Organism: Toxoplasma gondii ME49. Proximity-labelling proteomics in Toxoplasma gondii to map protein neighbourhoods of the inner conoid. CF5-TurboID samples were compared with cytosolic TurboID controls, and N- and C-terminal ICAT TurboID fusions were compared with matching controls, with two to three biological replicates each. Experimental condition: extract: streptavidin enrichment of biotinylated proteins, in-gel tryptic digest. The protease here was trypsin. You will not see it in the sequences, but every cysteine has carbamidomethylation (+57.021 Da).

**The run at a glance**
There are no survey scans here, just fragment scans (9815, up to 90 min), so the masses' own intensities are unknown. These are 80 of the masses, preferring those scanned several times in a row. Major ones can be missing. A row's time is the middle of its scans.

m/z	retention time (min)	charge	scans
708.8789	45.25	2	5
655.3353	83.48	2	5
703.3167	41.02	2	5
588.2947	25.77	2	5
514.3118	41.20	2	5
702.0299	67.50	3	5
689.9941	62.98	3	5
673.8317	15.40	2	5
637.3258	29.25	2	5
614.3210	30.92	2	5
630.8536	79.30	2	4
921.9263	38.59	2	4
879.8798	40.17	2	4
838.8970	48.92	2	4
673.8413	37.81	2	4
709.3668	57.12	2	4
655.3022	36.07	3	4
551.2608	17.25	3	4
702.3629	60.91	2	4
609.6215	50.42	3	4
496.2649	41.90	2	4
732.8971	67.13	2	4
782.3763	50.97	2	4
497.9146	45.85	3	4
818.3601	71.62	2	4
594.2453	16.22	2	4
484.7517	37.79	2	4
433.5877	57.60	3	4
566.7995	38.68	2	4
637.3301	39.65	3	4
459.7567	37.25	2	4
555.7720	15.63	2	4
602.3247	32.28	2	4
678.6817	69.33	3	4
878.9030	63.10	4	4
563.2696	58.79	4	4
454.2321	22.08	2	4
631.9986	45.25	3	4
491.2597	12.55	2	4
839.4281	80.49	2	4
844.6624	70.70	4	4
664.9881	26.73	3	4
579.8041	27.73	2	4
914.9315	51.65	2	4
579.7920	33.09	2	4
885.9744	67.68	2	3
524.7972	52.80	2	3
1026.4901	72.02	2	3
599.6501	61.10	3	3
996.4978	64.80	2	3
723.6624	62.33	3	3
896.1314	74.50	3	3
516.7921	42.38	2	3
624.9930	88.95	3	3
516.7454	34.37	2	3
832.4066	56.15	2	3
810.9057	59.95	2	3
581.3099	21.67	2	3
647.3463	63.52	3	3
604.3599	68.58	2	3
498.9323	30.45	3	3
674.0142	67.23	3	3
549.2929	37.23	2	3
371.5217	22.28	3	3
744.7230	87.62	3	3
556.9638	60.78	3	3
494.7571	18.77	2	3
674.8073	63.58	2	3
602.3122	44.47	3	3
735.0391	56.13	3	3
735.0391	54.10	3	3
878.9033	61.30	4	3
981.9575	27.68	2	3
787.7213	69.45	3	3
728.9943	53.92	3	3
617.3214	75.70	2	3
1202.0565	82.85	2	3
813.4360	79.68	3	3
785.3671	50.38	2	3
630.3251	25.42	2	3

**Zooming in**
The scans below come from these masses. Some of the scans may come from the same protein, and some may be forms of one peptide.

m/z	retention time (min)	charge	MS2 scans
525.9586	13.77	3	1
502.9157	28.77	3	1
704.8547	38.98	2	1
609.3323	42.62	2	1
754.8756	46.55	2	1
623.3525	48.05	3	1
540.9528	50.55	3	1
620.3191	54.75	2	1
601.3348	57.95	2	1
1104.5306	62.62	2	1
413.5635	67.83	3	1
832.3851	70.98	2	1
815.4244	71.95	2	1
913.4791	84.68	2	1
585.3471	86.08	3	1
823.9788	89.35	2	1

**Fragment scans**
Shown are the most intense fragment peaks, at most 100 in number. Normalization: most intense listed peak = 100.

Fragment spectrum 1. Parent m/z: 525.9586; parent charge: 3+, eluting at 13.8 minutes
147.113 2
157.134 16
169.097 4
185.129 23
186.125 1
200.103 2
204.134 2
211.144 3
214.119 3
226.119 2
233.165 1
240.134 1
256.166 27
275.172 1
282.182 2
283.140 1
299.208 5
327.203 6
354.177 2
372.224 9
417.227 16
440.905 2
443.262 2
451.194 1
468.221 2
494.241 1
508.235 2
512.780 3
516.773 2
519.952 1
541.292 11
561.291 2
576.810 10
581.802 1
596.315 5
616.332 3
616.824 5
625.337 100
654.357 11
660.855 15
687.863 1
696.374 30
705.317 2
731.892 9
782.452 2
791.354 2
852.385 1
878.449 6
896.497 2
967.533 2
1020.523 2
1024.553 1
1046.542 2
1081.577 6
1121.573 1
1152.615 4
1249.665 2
Proposed peptides: {"LAAAPAGGANKPNAPAGK": "near certain, 99%"}
Protein: proline--tRNA ligase (TGME49_219850, S8G8I1)
Ion assignments: 147.113 = y1, 157.134 = a2, 169.097 = internal AP, 185.129 = b2, 186.125 = y2-H2O, 204.134 = y2, 214.119 = internal AAA, 226.119 = internal PAG, 240.134 = internal AAP, 256.166 = b3, 275.172 = y3, 283.140 = internal PNA, 299.208 = a4, 327.203 = b4, 354.177 = internal NAPA, 372.224 = y4, 440.905 = y15³⁺, 443.262 = y5, 468.221 = internal PAGGAN, 512.780 = y11²⁺, 519.952 = p-H2O³⁺, 541.292 = y12²⁺, 576.810 = y13²⁺, 616.824 = y14-NH3²⁺, 625.337 = y14²⁺, 654.357 = y7, 660.855 = y15²⁺, 687.863 = y16-NH3²⁺, 696.374 = y16²⁺, 731.892 = y17²⁺, 782.452 = y8, 896.497 = y9, 967.533 = y10, 1024.553 = y11, 1081.577 = y12, 1152.615 = y13, 1249.665 = y14

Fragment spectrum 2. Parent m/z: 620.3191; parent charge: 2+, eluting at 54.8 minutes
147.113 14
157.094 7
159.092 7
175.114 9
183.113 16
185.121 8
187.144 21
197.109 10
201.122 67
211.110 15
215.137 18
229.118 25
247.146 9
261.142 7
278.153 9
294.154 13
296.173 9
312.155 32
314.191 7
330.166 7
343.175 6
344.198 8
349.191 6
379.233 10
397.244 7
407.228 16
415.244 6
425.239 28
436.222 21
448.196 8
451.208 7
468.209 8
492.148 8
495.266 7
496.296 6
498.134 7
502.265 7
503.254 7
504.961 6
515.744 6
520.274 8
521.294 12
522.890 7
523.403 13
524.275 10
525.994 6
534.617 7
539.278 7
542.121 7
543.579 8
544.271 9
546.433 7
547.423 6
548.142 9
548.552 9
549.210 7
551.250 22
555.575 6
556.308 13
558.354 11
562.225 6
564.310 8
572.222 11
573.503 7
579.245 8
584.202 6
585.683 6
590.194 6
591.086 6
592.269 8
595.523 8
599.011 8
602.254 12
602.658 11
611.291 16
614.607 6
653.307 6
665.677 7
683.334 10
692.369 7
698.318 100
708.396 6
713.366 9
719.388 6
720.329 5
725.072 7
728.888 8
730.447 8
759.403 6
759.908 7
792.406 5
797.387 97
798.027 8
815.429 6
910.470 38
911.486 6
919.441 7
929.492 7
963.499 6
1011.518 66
Proposed peptides: {"EVTLVFDSAMK": "near certain, 99%"}
Protein: proline--tRNA ligase (TGME49_219850, S8G8I1)
Ion assignments: 147.113 = y1, 187.144 = internal TL-CO, 201.122 = a2, 211.110 = b2-H2O, 215.137 = internal TL, 229.118 = b2, 247.146 = internal VF, 278.153 = y2, 312.155 = b3-H2O, 330.166 = b3, 349.191 = y3, 425.239 = b4-H2O, 436.222 = y4, 551.250 = y5, 698.318 = y6, 797.387 = y7, 910.470 = y8, 1011.518 = y9

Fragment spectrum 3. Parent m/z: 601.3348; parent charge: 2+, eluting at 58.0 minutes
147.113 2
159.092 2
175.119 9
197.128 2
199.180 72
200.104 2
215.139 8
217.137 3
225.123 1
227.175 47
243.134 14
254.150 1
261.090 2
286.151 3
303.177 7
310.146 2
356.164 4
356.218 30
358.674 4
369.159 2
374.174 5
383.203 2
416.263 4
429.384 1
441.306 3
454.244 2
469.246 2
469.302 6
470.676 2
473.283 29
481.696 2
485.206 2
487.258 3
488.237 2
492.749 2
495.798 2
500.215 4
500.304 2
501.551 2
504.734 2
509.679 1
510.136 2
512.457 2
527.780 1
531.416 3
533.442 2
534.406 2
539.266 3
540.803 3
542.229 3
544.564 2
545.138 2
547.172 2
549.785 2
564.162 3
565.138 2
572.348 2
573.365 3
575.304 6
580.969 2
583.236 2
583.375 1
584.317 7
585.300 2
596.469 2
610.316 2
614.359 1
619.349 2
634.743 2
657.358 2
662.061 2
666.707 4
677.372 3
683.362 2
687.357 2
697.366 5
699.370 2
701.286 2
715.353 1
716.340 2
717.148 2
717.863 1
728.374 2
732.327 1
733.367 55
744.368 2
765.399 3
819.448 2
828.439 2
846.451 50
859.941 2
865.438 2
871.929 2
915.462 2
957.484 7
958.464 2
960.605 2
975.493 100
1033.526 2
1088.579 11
Proposed peptides: {"LLELMEGIQR": "near certain, 99%"}
Protein: proline--tRNA ligase (TGME49_219850, S8G8I1)
Ion assignments: 175.119 = y1, 199.180 = a2, 215.139 = internal LE-CO, 225.123 = internal LE-H2O, 227.175 = b2, 243.134 = internal LE, 261.090 = internal ME, 286.151 = y2-NH3, 303.177 = y2, 356.164 = internal ELM-H2O, 356.218 = b3, 358.674 = y6-NH3²⁺, 374.174 = internal ELM, 416.263 = y3, 441.306 = a4, 469.302 = b4, 473.283 = y4, 487.258 = internal LELM, 584.317 = y5-H2O, 585.300 = y5-NH3, 715.353 = y6-H2O, 716.340 = y6-NH3, 733.367 = y6, 828.439 = y7-H2O, 846.451 = y7, 957.484 = y8-H2O, 958.464 = y8-NH3, 975.493 = y8, 1088.579 = y9

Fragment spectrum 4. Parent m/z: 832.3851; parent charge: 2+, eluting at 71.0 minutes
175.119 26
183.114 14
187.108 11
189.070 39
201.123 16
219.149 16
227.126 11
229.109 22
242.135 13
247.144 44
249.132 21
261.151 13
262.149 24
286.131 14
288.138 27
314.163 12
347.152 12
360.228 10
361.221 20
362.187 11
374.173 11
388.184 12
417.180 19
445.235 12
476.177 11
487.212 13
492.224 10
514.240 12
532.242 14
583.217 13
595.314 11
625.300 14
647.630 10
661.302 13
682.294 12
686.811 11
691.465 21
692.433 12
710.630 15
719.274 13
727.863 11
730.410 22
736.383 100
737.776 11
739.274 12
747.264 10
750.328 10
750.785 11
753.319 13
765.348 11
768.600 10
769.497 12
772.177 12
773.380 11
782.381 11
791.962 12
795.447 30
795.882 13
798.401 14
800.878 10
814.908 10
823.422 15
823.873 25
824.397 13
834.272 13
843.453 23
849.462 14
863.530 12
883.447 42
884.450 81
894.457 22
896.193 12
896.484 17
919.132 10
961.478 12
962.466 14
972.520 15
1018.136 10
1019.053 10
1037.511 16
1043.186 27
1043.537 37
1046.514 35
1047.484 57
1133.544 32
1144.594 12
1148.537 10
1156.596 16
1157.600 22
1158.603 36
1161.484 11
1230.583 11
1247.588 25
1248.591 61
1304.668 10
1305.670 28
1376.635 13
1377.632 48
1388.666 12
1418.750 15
Proposed peptides: {"MGVENSYFPMFVSR": "near certain, 99%"}
Protein: proline--tRNA ligase (TGME49_219850, S8G8I1)
Ion assignments: 175.119 = y1, 189.070 = b2, 262.149 = y2, 288.138 = b3, 361.221 = y3, 417.180 = b4, 736.383 = y6, 823.873 = p-NH3²⁺, 883.447 = y7, 1046.514 = y8, 1133.544 = y9, 1247.588 = y10, 1376.635 = y11

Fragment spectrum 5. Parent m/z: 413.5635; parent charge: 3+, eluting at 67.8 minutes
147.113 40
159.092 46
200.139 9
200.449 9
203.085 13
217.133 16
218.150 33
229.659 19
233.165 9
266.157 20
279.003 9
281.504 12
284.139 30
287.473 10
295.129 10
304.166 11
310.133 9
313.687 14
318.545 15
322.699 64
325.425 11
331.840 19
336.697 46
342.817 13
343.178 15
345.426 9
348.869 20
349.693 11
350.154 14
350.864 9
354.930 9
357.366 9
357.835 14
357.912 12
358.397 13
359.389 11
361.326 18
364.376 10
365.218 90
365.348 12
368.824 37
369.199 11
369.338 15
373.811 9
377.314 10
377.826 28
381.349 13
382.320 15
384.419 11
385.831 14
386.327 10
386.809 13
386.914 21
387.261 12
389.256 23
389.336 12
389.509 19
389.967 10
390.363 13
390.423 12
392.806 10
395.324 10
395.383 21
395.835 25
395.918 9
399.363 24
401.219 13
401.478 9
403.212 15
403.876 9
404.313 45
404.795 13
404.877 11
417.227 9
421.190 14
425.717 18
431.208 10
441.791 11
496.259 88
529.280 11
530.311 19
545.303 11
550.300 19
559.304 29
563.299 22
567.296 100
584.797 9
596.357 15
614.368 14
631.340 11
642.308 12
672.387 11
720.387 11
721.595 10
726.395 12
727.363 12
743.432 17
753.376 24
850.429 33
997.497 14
Proposed peptides: {"LKFPWAMFAK": "near certain, 99%"}
Protein: DNA topoisomerase I (TGME49_234360, S8F040)
Ion assignments: 147.113 = y1, 159.092 = imm(W), 200.139 = y2-H2O, 218.150 = y2, 336.697 = b5²⁺, 350.154 = internal AMF, 365.218 = y3, 389.256 = b3, 421.190 = internal AMFA, 425.717 = y7²⁺, 431.208 = internal FPW, 496.259 = y4, 559.304 = internal KFPW, 563.299 = y9²⁺, 567.296 = y5, 672.387 = b5, 726.395 = b6-NH3, 753.376 = y6, 850.429 = y7, 997.497 = y8

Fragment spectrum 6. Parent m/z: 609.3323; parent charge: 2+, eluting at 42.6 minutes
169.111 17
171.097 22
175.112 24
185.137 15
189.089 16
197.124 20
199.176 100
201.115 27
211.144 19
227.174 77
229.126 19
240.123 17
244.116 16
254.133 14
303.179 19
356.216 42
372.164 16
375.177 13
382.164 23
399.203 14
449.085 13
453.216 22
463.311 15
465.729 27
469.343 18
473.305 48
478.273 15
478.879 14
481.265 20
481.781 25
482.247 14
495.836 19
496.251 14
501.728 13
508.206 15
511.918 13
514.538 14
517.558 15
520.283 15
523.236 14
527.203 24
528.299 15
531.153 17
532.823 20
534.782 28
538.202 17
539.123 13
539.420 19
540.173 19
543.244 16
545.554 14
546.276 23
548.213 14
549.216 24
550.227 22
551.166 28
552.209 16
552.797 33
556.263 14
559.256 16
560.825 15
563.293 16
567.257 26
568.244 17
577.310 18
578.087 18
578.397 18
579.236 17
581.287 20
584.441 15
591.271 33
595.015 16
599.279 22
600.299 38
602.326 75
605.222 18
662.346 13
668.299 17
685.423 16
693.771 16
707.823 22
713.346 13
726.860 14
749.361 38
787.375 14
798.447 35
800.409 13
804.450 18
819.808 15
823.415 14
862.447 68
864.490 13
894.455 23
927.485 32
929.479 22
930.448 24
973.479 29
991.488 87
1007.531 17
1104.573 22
Against scan 3, this peptide measures about 16.00 Da heavier. Shared peaks include scan 3's b2, b3 and y2. Shifted by that mass: scan 3's y6 to 749.361, y7 to 862.447, y8 to 991.488, y9 to 1104.573.
Proposed peptides: {"LLELM(ox)EGIQR": "near certain, 99%"}
Protein: proline--tRNA ligase (TGME49_219850, S8G8I1)
Ion assignments: 227.174 = b2, 303.179 = y2, 356.216 = b3, 375.177 = y6²⁺, 496.251 = y8²⁺, 552.797 = y9²⁺, 602.326 = y5, 749.361 = y6, 798.447 = y7-CH4SO, 862.447 = y7, 927.485 = y8-CH4SO, 973.479 = y8-H2O, 991.488 = y8, 1104.573 = y9

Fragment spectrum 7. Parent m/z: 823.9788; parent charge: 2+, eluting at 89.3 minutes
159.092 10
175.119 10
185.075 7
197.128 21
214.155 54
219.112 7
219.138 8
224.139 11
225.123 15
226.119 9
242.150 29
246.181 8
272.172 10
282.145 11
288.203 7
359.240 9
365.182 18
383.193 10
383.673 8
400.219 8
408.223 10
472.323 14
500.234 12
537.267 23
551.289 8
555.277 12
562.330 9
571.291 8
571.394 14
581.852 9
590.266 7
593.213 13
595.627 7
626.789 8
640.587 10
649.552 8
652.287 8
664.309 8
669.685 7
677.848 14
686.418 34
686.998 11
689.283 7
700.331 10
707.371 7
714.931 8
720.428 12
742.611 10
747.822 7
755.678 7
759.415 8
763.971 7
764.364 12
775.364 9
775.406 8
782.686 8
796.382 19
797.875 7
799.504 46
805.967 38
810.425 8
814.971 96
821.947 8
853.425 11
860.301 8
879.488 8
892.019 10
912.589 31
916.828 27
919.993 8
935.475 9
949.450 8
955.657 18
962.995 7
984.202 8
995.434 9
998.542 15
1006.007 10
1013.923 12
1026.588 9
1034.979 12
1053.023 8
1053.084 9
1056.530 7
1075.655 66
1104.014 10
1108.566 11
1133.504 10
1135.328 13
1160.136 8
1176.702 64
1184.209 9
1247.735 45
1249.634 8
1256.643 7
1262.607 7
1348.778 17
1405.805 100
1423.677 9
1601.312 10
Proposed peptides: {"QLGTATYLIDVLALR": "near certain, 99%"}
Protein: DNA topoisomerase I (TGME49_234360, S8F040)
Ion assignments: 175.119 = y1, 214.155 = a2, 224.139 = b2-H2O, 225.123 = b2-NH3, 242.150 = b2, 282.145 = b3-NH3, 288.203 = y2, 359.240 = y3, 383.193 = b4-NH3, 400.219 = b4, 472.323 = y4, 555.277 = b6-NH3, 571.394 = y5, 686.418 = y6, 799.504 = y7, 814.971 = p-H2O²⁺, 912.589 = y8, 1075.655 = y9, 1176.702 = y10, 1247.735 = y11, 1348.778 = y12, 1405.805 = y13

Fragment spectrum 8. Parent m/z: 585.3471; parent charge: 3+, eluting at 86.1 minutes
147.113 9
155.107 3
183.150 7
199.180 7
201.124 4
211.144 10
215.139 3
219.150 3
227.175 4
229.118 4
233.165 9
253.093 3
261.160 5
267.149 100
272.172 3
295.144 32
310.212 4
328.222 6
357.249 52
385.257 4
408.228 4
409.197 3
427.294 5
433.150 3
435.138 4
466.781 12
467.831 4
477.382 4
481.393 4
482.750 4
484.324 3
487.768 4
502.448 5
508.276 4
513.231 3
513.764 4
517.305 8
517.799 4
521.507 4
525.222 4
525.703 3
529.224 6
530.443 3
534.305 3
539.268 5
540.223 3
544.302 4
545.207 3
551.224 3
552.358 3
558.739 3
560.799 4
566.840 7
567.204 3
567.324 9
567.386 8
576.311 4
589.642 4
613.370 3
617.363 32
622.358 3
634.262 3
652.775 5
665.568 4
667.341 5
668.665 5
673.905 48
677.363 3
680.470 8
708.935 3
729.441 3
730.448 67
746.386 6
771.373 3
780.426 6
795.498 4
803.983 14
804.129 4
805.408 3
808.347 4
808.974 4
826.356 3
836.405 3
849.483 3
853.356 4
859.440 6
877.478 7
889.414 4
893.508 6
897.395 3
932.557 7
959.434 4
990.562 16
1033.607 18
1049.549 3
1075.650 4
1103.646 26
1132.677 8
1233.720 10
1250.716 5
Proposed peptides: {"FFLLTVTHDLPIPLK": "near certain, 99%"}
Protein: proline--tRNA ligase (TGME49_219850, S8G8I1)
Ion assignments: 147.113 = y1, 183.150 = internal LP-CO, 199.180 = internal LL-CO, 201.124 = internal TV, 211.144 = internal LP, 215.139 = internal LT, 227.175 = internal LL, 229.118 = internal DL, 233.165 = internal FL-CO, 253.093 = internal HD, 261.160 = internal FL, 267.149 = a2, 295.144 = b2, 310.212 = internal LLT-H2O, 328.222 = internal LLT, 357.249 = y3, 408.228 = b3, 427.294 = internal LLTV, 466.781 = y8²⁺, 517.305 = y9²⁺, 566.840 = y10²⁺, 567.386 = y5, 617.363 = y11²⁺, 622.358 = b5, 673.905 = y12²⁺, 680.470 = y6, 730.448 = y13²⁺, 795.498 = y7, 803.983 = y14²⁺, 932.557 = y8, 1033.607 = y9, 1132.677 = y10, 1233.720 = y11

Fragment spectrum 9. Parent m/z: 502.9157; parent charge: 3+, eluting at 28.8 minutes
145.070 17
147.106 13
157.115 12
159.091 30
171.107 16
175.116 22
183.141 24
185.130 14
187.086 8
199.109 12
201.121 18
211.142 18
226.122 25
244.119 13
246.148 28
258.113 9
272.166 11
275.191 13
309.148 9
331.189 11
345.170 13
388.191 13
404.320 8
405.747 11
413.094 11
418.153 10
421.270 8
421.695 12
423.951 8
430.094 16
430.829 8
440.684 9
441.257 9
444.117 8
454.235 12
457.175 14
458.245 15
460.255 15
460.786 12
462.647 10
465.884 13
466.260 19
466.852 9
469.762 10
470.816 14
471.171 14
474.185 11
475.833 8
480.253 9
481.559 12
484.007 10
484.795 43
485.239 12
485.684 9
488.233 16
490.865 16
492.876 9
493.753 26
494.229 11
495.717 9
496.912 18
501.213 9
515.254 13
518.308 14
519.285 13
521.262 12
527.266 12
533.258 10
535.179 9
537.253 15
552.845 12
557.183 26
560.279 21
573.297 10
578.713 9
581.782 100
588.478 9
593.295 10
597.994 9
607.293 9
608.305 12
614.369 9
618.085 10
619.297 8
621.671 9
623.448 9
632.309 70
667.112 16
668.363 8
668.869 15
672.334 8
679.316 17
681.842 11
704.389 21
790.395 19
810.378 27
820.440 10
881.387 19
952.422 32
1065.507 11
Proposed peptides: {"GSVTPLAAMCDEKK": "near certain, 99%"}
Protein: proline--tRNA ligase (TGME49_219850, S8G8I1)
Ion assignments: 226.122 = b3-H2O, 496.912 = p-H2O³⁺, 533.258 = y9²⁺, 581.782 = y10²⁺, 632.309 = y11²⁺, 679.316 = y5, 681.842 = y12²⁺, 881.387 = y7, 952.422 = y8, 1065.507 = y9

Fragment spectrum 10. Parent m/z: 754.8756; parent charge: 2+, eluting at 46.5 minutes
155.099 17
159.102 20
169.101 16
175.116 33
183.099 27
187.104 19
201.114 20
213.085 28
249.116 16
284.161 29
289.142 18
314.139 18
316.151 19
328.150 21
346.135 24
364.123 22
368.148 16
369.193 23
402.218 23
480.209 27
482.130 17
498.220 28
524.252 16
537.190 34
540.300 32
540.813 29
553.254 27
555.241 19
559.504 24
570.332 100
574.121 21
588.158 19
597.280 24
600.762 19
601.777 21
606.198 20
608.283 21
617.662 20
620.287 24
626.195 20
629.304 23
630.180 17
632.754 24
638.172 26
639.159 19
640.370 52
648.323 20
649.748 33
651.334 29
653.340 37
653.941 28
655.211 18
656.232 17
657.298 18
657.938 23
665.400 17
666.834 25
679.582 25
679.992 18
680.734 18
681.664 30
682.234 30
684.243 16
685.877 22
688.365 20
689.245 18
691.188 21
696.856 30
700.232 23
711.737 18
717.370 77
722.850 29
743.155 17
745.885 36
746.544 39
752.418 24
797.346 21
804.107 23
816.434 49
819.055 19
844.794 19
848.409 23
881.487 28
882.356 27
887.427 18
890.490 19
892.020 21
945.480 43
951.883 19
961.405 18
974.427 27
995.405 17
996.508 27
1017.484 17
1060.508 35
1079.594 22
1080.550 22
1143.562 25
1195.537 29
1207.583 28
Proposed peptides: {"ISTFDEVM(ox)PALNR": "near certain, 99%"}
Protein: proline--tRNA ligase (TGME49_219850, S8G8I1)
Ion assignments: 175.116 = y1, 284.161 = b3-H2O, 570.332 = y5, 717.370 = y6, 816.434 = y7, 881.487 = y8-CH4SO, 945.480 = y8, 996.508 = y9-CH4SO, 1060.508 = y9, 1207.583 = y10

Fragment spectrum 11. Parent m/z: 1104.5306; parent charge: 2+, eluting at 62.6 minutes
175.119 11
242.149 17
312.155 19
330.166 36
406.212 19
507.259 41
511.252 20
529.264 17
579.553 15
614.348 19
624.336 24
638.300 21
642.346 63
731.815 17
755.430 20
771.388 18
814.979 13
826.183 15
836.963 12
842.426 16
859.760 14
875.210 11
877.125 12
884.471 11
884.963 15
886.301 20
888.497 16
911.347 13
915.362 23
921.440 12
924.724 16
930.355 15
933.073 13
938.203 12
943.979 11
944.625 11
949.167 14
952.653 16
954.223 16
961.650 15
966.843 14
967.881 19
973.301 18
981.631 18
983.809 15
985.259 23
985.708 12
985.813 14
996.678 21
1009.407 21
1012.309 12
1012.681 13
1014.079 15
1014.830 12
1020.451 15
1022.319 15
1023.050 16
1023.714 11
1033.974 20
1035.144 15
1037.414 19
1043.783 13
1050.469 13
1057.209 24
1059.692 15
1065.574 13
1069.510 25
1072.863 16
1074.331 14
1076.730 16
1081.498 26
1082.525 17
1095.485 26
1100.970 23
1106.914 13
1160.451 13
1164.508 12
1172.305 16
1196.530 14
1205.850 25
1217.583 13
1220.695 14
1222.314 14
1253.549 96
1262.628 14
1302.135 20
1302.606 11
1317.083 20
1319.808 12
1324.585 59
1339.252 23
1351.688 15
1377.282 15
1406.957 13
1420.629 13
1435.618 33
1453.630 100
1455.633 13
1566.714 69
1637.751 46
Proposed peptides: {"LSEIQAIEAGDSEQVMTGAMK": "near certain, 99%"}
Protein: proline--tRNA ligase (TGME49_219850, S8G8I1)
Ion assignments: 312.155 = b3-H2O, 330.166 = b3, 406.212 = y4, 507.259 = y5, 614.348 = a6, 624.336 = b6-H2O, 638.300 = y6, 642.346 = b6, 755.430 = b7, 884.471 = b8, 1081.498 = y10, 1196.530 = y11, 1253.549 = y12, 1324.585 = y13, 1435.618 = y14-H2O, 1453.630 = y14, 1566.714 = y15, 1637.751 = y16

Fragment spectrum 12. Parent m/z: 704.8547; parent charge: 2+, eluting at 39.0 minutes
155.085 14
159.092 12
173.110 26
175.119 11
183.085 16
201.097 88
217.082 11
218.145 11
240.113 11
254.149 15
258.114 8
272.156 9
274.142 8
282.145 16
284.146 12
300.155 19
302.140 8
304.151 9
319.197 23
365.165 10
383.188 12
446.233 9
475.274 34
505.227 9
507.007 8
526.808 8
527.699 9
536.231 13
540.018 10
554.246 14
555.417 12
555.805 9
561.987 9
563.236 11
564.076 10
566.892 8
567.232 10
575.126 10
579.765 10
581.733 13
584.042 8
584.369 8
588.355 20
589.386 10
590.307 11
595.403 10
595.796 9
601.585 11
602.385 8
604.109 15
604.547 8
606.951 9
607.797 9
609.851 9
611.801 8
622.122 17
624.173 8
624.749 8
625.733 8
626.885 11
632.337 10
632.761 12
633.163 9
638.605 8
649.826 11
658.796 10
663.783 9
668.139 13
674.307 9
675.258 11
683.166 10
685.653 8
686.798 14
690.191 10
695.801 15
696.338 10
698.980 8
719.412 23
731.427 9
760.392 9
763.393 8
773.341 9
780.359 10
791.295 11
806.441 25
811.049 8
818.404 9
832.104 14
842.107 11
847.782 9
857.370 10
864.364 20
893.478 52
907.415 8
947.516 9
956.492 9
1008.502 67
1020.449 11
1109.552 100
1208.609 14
Proposed peptides: {"EAVTDSSMLGVTAK": "near certain, 99%"}
Protein: proline--tRNA ligase (TGME49_219850, S8G8I1)
Ion assignments: 272.156 = a3, 282.145 = b3-H2O, 300.155 = b3, 319.197 = y3, 383.188 = b4-H2O, 696.338 = p-NH3²⁺, 719.412 = y7, 806.441 = y8, 893.478 = y9, 1008.502 = y10, 1109.552 = y11, 1208.609 = y12

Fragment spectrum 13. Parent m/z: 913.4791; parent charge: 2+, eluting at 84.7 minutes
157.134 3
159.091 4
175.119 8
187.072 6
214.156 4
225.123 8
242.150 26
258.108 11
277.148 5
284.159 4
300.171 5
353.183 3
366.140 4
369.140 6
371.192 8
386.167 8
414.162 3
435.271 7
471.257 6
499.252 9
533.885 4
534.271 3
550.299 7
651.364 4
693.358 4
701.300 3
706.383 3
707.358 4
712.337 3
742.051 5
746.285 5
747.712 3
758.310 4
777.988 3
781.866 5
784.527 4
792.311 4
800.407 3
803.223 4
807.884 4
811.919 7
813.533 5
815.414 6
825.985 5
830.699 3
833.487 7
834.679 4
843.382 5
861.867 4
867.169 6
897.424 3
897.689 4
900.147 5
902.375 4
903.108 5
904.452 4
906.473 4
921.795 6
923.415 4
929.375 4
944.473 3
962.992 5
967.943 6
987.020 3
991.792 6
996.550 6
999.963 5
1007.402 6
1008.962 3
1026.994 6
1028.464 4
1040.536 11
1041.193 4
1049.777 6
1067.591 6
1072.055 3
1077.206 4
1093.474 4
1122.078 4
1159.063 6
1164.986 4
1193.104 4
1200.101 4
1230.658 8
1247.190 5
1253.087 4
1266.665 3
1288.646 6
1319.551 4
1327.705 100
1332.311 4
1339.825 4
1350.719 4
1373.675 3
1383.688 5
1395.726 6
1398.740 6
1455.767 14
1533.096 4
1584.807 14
Proposed peptides: {"LQEGAPYAYALVDFIR": "near certain, 99%"}
Protein: DNA topoisomerase I (TGME49_234360, S8F040)
Ion assignments: 175.119 = y1, 214.156 = a2, 225.123 = b2-NH3, 242.150 = b2, 258.108 = internal EGA, 353.183 = b3-H2O, 371.192 = b3, 386.167 = internal QEGA, 435.271 = y3, 471.257 = a5, 499.252 = b5, 550.299 = y4, 833.487 = y7, 996.550 = y8, 1067.591 = y9, 1230.658 = y10, 1327.705 = y11, 1373.675 = b13-H2O, 1398.740 = y12, 1455.767 = y13, 1584.807 = y14

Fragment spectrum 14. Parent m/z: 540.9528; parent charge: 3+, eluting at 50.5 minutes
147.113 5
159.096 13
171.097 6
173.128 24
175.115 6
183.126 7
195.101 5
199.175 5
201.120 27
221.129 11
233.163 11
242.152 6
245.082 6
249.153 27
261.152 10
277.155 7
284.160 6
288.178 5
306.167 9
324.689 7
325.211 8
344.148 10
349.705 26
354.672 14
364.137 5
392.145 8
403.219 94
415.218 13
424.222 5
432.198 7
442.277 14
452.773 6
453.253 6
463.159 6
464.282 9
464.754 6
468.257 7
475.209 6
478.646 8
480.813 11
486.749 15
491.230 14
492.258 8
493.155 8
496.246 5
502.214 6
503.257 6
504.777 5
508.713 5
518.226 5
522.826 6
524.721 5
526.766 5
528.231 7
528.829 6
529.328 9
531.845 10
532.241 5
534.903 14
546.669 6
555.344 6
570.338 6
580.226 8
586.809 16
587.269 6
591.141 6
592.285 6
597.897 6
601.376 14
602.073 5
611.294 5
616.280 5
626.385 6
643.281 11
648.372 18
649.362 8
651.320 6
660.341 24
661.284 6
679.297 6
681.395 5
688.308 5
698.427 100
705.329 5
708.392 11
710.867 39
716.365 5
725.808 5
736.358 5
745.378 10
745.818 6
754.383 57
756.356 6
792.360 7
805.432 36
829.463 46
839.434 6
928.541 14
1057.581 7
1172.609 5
Relative to scan 10, this peptide measures about 112.10 Da heavier. Moved by the same mass: scan 10's y6 to 829.463 (y7 here), y7 to 928.541 (y8 here), y8 to 1057.581 (y9 here), y9 to 1172.609 (y10 here).
Proposed peptides: {"ISTFDEVMPALNRK": "near certain, 99%"}
Protein: proline--tRNA ligase (TGME49_219850, S8G8I1)
Ion assignments: 147.113 = y1, 173.128 = a2, 201.120 = b2, 284.160 = b3-H2O, 392.145 = internal FDE, 503.257 = y13³⁺, 586.809 = y10²⁺, 601.376 = y5, 660.341 = y11²⁺, 681.395 = y6-NH3, 698.427 = y6, 710.867 = y12²⁺, 745.378 = y13-H2O²⁺, 754.383 = y13²⁺, 829.463 = y7, 928.541 = y8, 1057.581 = y9, 1172.609 = y10

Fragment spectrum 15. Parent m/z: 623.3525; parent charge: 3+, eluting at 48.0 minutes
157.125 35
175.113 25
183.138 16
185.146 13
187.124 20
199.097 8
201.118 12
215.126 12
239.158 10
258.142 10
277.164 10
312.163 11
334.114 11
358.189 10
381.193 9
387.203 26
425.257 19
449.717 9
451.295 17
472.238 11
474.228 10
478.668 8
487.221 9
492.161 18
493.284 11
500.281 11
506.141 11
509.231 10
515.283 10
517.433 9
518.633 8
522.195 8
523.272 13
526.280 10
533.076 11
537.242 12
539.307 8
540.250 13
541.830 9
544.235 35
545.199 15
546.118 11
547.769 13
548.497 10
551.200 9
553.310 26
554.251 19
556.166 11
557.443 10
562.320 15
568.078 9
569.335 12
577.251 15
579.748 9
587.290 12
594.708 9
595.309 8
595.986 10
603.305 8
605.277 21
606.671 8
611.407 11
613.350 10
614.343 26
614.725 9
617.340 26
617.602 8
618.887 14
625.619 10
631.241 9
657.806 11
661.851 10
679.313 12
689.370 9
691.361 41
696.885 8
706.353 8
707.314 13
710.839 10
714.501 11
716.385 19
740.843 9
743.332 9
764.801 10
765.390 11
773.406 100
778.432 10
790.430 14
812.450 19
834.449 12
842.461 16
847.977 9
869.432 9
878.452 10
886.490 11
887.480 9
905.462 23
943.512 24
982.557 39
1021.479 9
Proposed peptides: {"ALQKLEELGIGYQLHR": "near certain, 99%"}
Protein: proline--tRNA ligase (TGME49_219850, S8G8I1)
Ion assignments: 277.164 = y4²⁺, 387.203 = y6²⁺, 425.257 = y3, 716.385 = y5, 773.406 = y6, 778.432 = y13²⁺, 812.450 = b7, 842.461 = y14²⁺, 886.490 = y7, 943.512 = y8, 982.557 = b9

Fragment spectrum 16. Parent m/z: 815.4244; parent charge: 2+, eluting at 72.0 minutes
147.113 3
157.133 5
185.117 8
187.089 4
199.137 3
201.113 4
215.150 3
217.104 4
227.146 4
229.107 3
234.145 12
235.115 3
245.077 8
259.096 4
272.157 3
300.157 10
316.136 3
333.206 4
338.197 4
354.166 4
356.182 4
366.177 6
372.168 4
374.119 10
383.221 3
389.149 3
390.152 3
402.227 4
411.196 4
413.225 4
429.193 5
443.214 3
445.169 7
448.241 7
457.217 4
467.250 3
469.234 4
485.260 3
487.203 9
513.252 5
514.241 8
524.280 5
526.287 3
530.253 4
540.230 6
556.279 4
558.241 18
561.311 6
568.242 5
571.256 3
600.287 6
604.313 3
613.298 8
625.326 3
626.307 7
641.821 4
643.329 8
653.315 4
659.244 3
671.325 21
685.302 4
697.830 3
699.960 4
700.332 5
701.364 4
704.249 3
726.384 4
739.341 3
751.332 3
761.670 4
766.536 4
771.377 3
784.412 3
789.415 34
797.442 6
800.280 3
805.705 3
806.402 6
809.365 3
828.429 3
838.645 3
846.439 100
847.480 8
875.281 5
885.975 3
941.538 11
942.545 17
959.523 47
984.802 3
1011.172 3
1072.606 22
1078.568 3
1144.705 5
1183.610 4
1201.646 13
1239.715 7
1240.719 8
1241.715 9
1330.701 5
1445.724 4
Proposed peptides: {"LADEELLGPMLDVSK": "near certain, 99%"}
Protein: proline--tRNA ligase (TGME49_219850, S8G8I1)
Ion assignments: 147.113 = y1, 157.133 = a2, 234.145 = y2, 245.077 = internal DE, 272.157 = a3, 300.157 = b3, 374.119 = internal DEE, 429.193 = b4, 448.241 = y4, 485.260 = internal EELL, 487.203 = internal DEEL, 540.230 = b5-H2O, 556.279 = internal PMLDV, 558.241 = b5, 643.329 = a6, 653.315 = b6-H2O, 671.325 = b6, 784.412 = b7, 789.415 = y7, 828.429 = y8-H2O, 846.439 = y8, 959.523 = y9, 1072.606 = y10, 1201.646 = y11, 1330.701 = y12, 1445.724 = y13

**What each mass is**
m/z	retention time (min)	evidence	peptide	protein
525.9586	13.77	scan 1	LAAAPAGGANKPNAPAGK	proline--tRNA ligase (S8G8I1)
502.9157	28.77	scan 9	GSVTPLAAMCDEKK	proline--tRNA ligase (S8G8I1)
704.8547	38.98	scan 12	EAVTDSSMLGVTAK	proline--tRNA ligase (S8G8I1)
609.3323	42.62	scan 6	LLELM(ox)EGIQR	proline--tRNA ligase (S8G8I1)
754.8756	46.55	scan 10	ISTFDEVM(ox)PALNR	proline--tRNA ligase (S8G8I1)
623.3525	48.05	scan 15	ALQKLEELGIGYQLHR	proline--tRNA ligase (S8G8I1)
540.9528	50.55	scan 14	ISTFDEVMPALNRK	proline--tRNA ligase (S8G8I1)
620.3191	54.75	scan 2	EVTLVFDSAMK	proline--tRNA ligase (S8G8I1)
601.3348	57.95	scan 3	LLELMEGIQR	proline--tRNA ligase (S8G8I1)
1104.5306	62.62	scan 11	LSEIQAIEAGDSEQVMTGAMK	proline--tRNA ligase (S8G8I1)
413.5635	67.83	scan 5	LKFPWAMFAK	DNA topoisomerase I (S8F040)
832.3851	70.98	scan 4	MGVENSYFPMFVSR	proline--tRNA ligase (S8G8I1)
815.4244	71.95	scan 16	LADEELLGPMLDVSK	proline--tRNA ligase (S8G8I1)
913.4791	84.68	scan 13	LQEGAPYAYALVDFIR	DNA topoisomerase I (S8F040)
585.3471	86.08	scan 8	FFLLTVTHDLPIPLK	proline--tRNA ligase (S8G8I1)
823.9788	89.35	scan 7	QLGTATYLIDVLALR	DNA topoisomerase I (S8F040)

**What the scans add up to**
- Scans 1, 2, 3, 4, 6, 8, 9, 10, 11, 12, 14, 15 and 16: 12 peptides of proline--tRNA ligase (TGME49_219850, S8G8I1). These scans cover residues 140-155, 188-202, 215-254, 301-318, 324-337, 389-402, 713-722, 739-752 and 776-796 of its 830 residues.
- Scans 5, 7 and 13: 3 peptides of DNA topoisomerase I (TGME49_234360, S8F040). These scans cover residues 377-392, 520-534 and 876-885 of its 890 residues.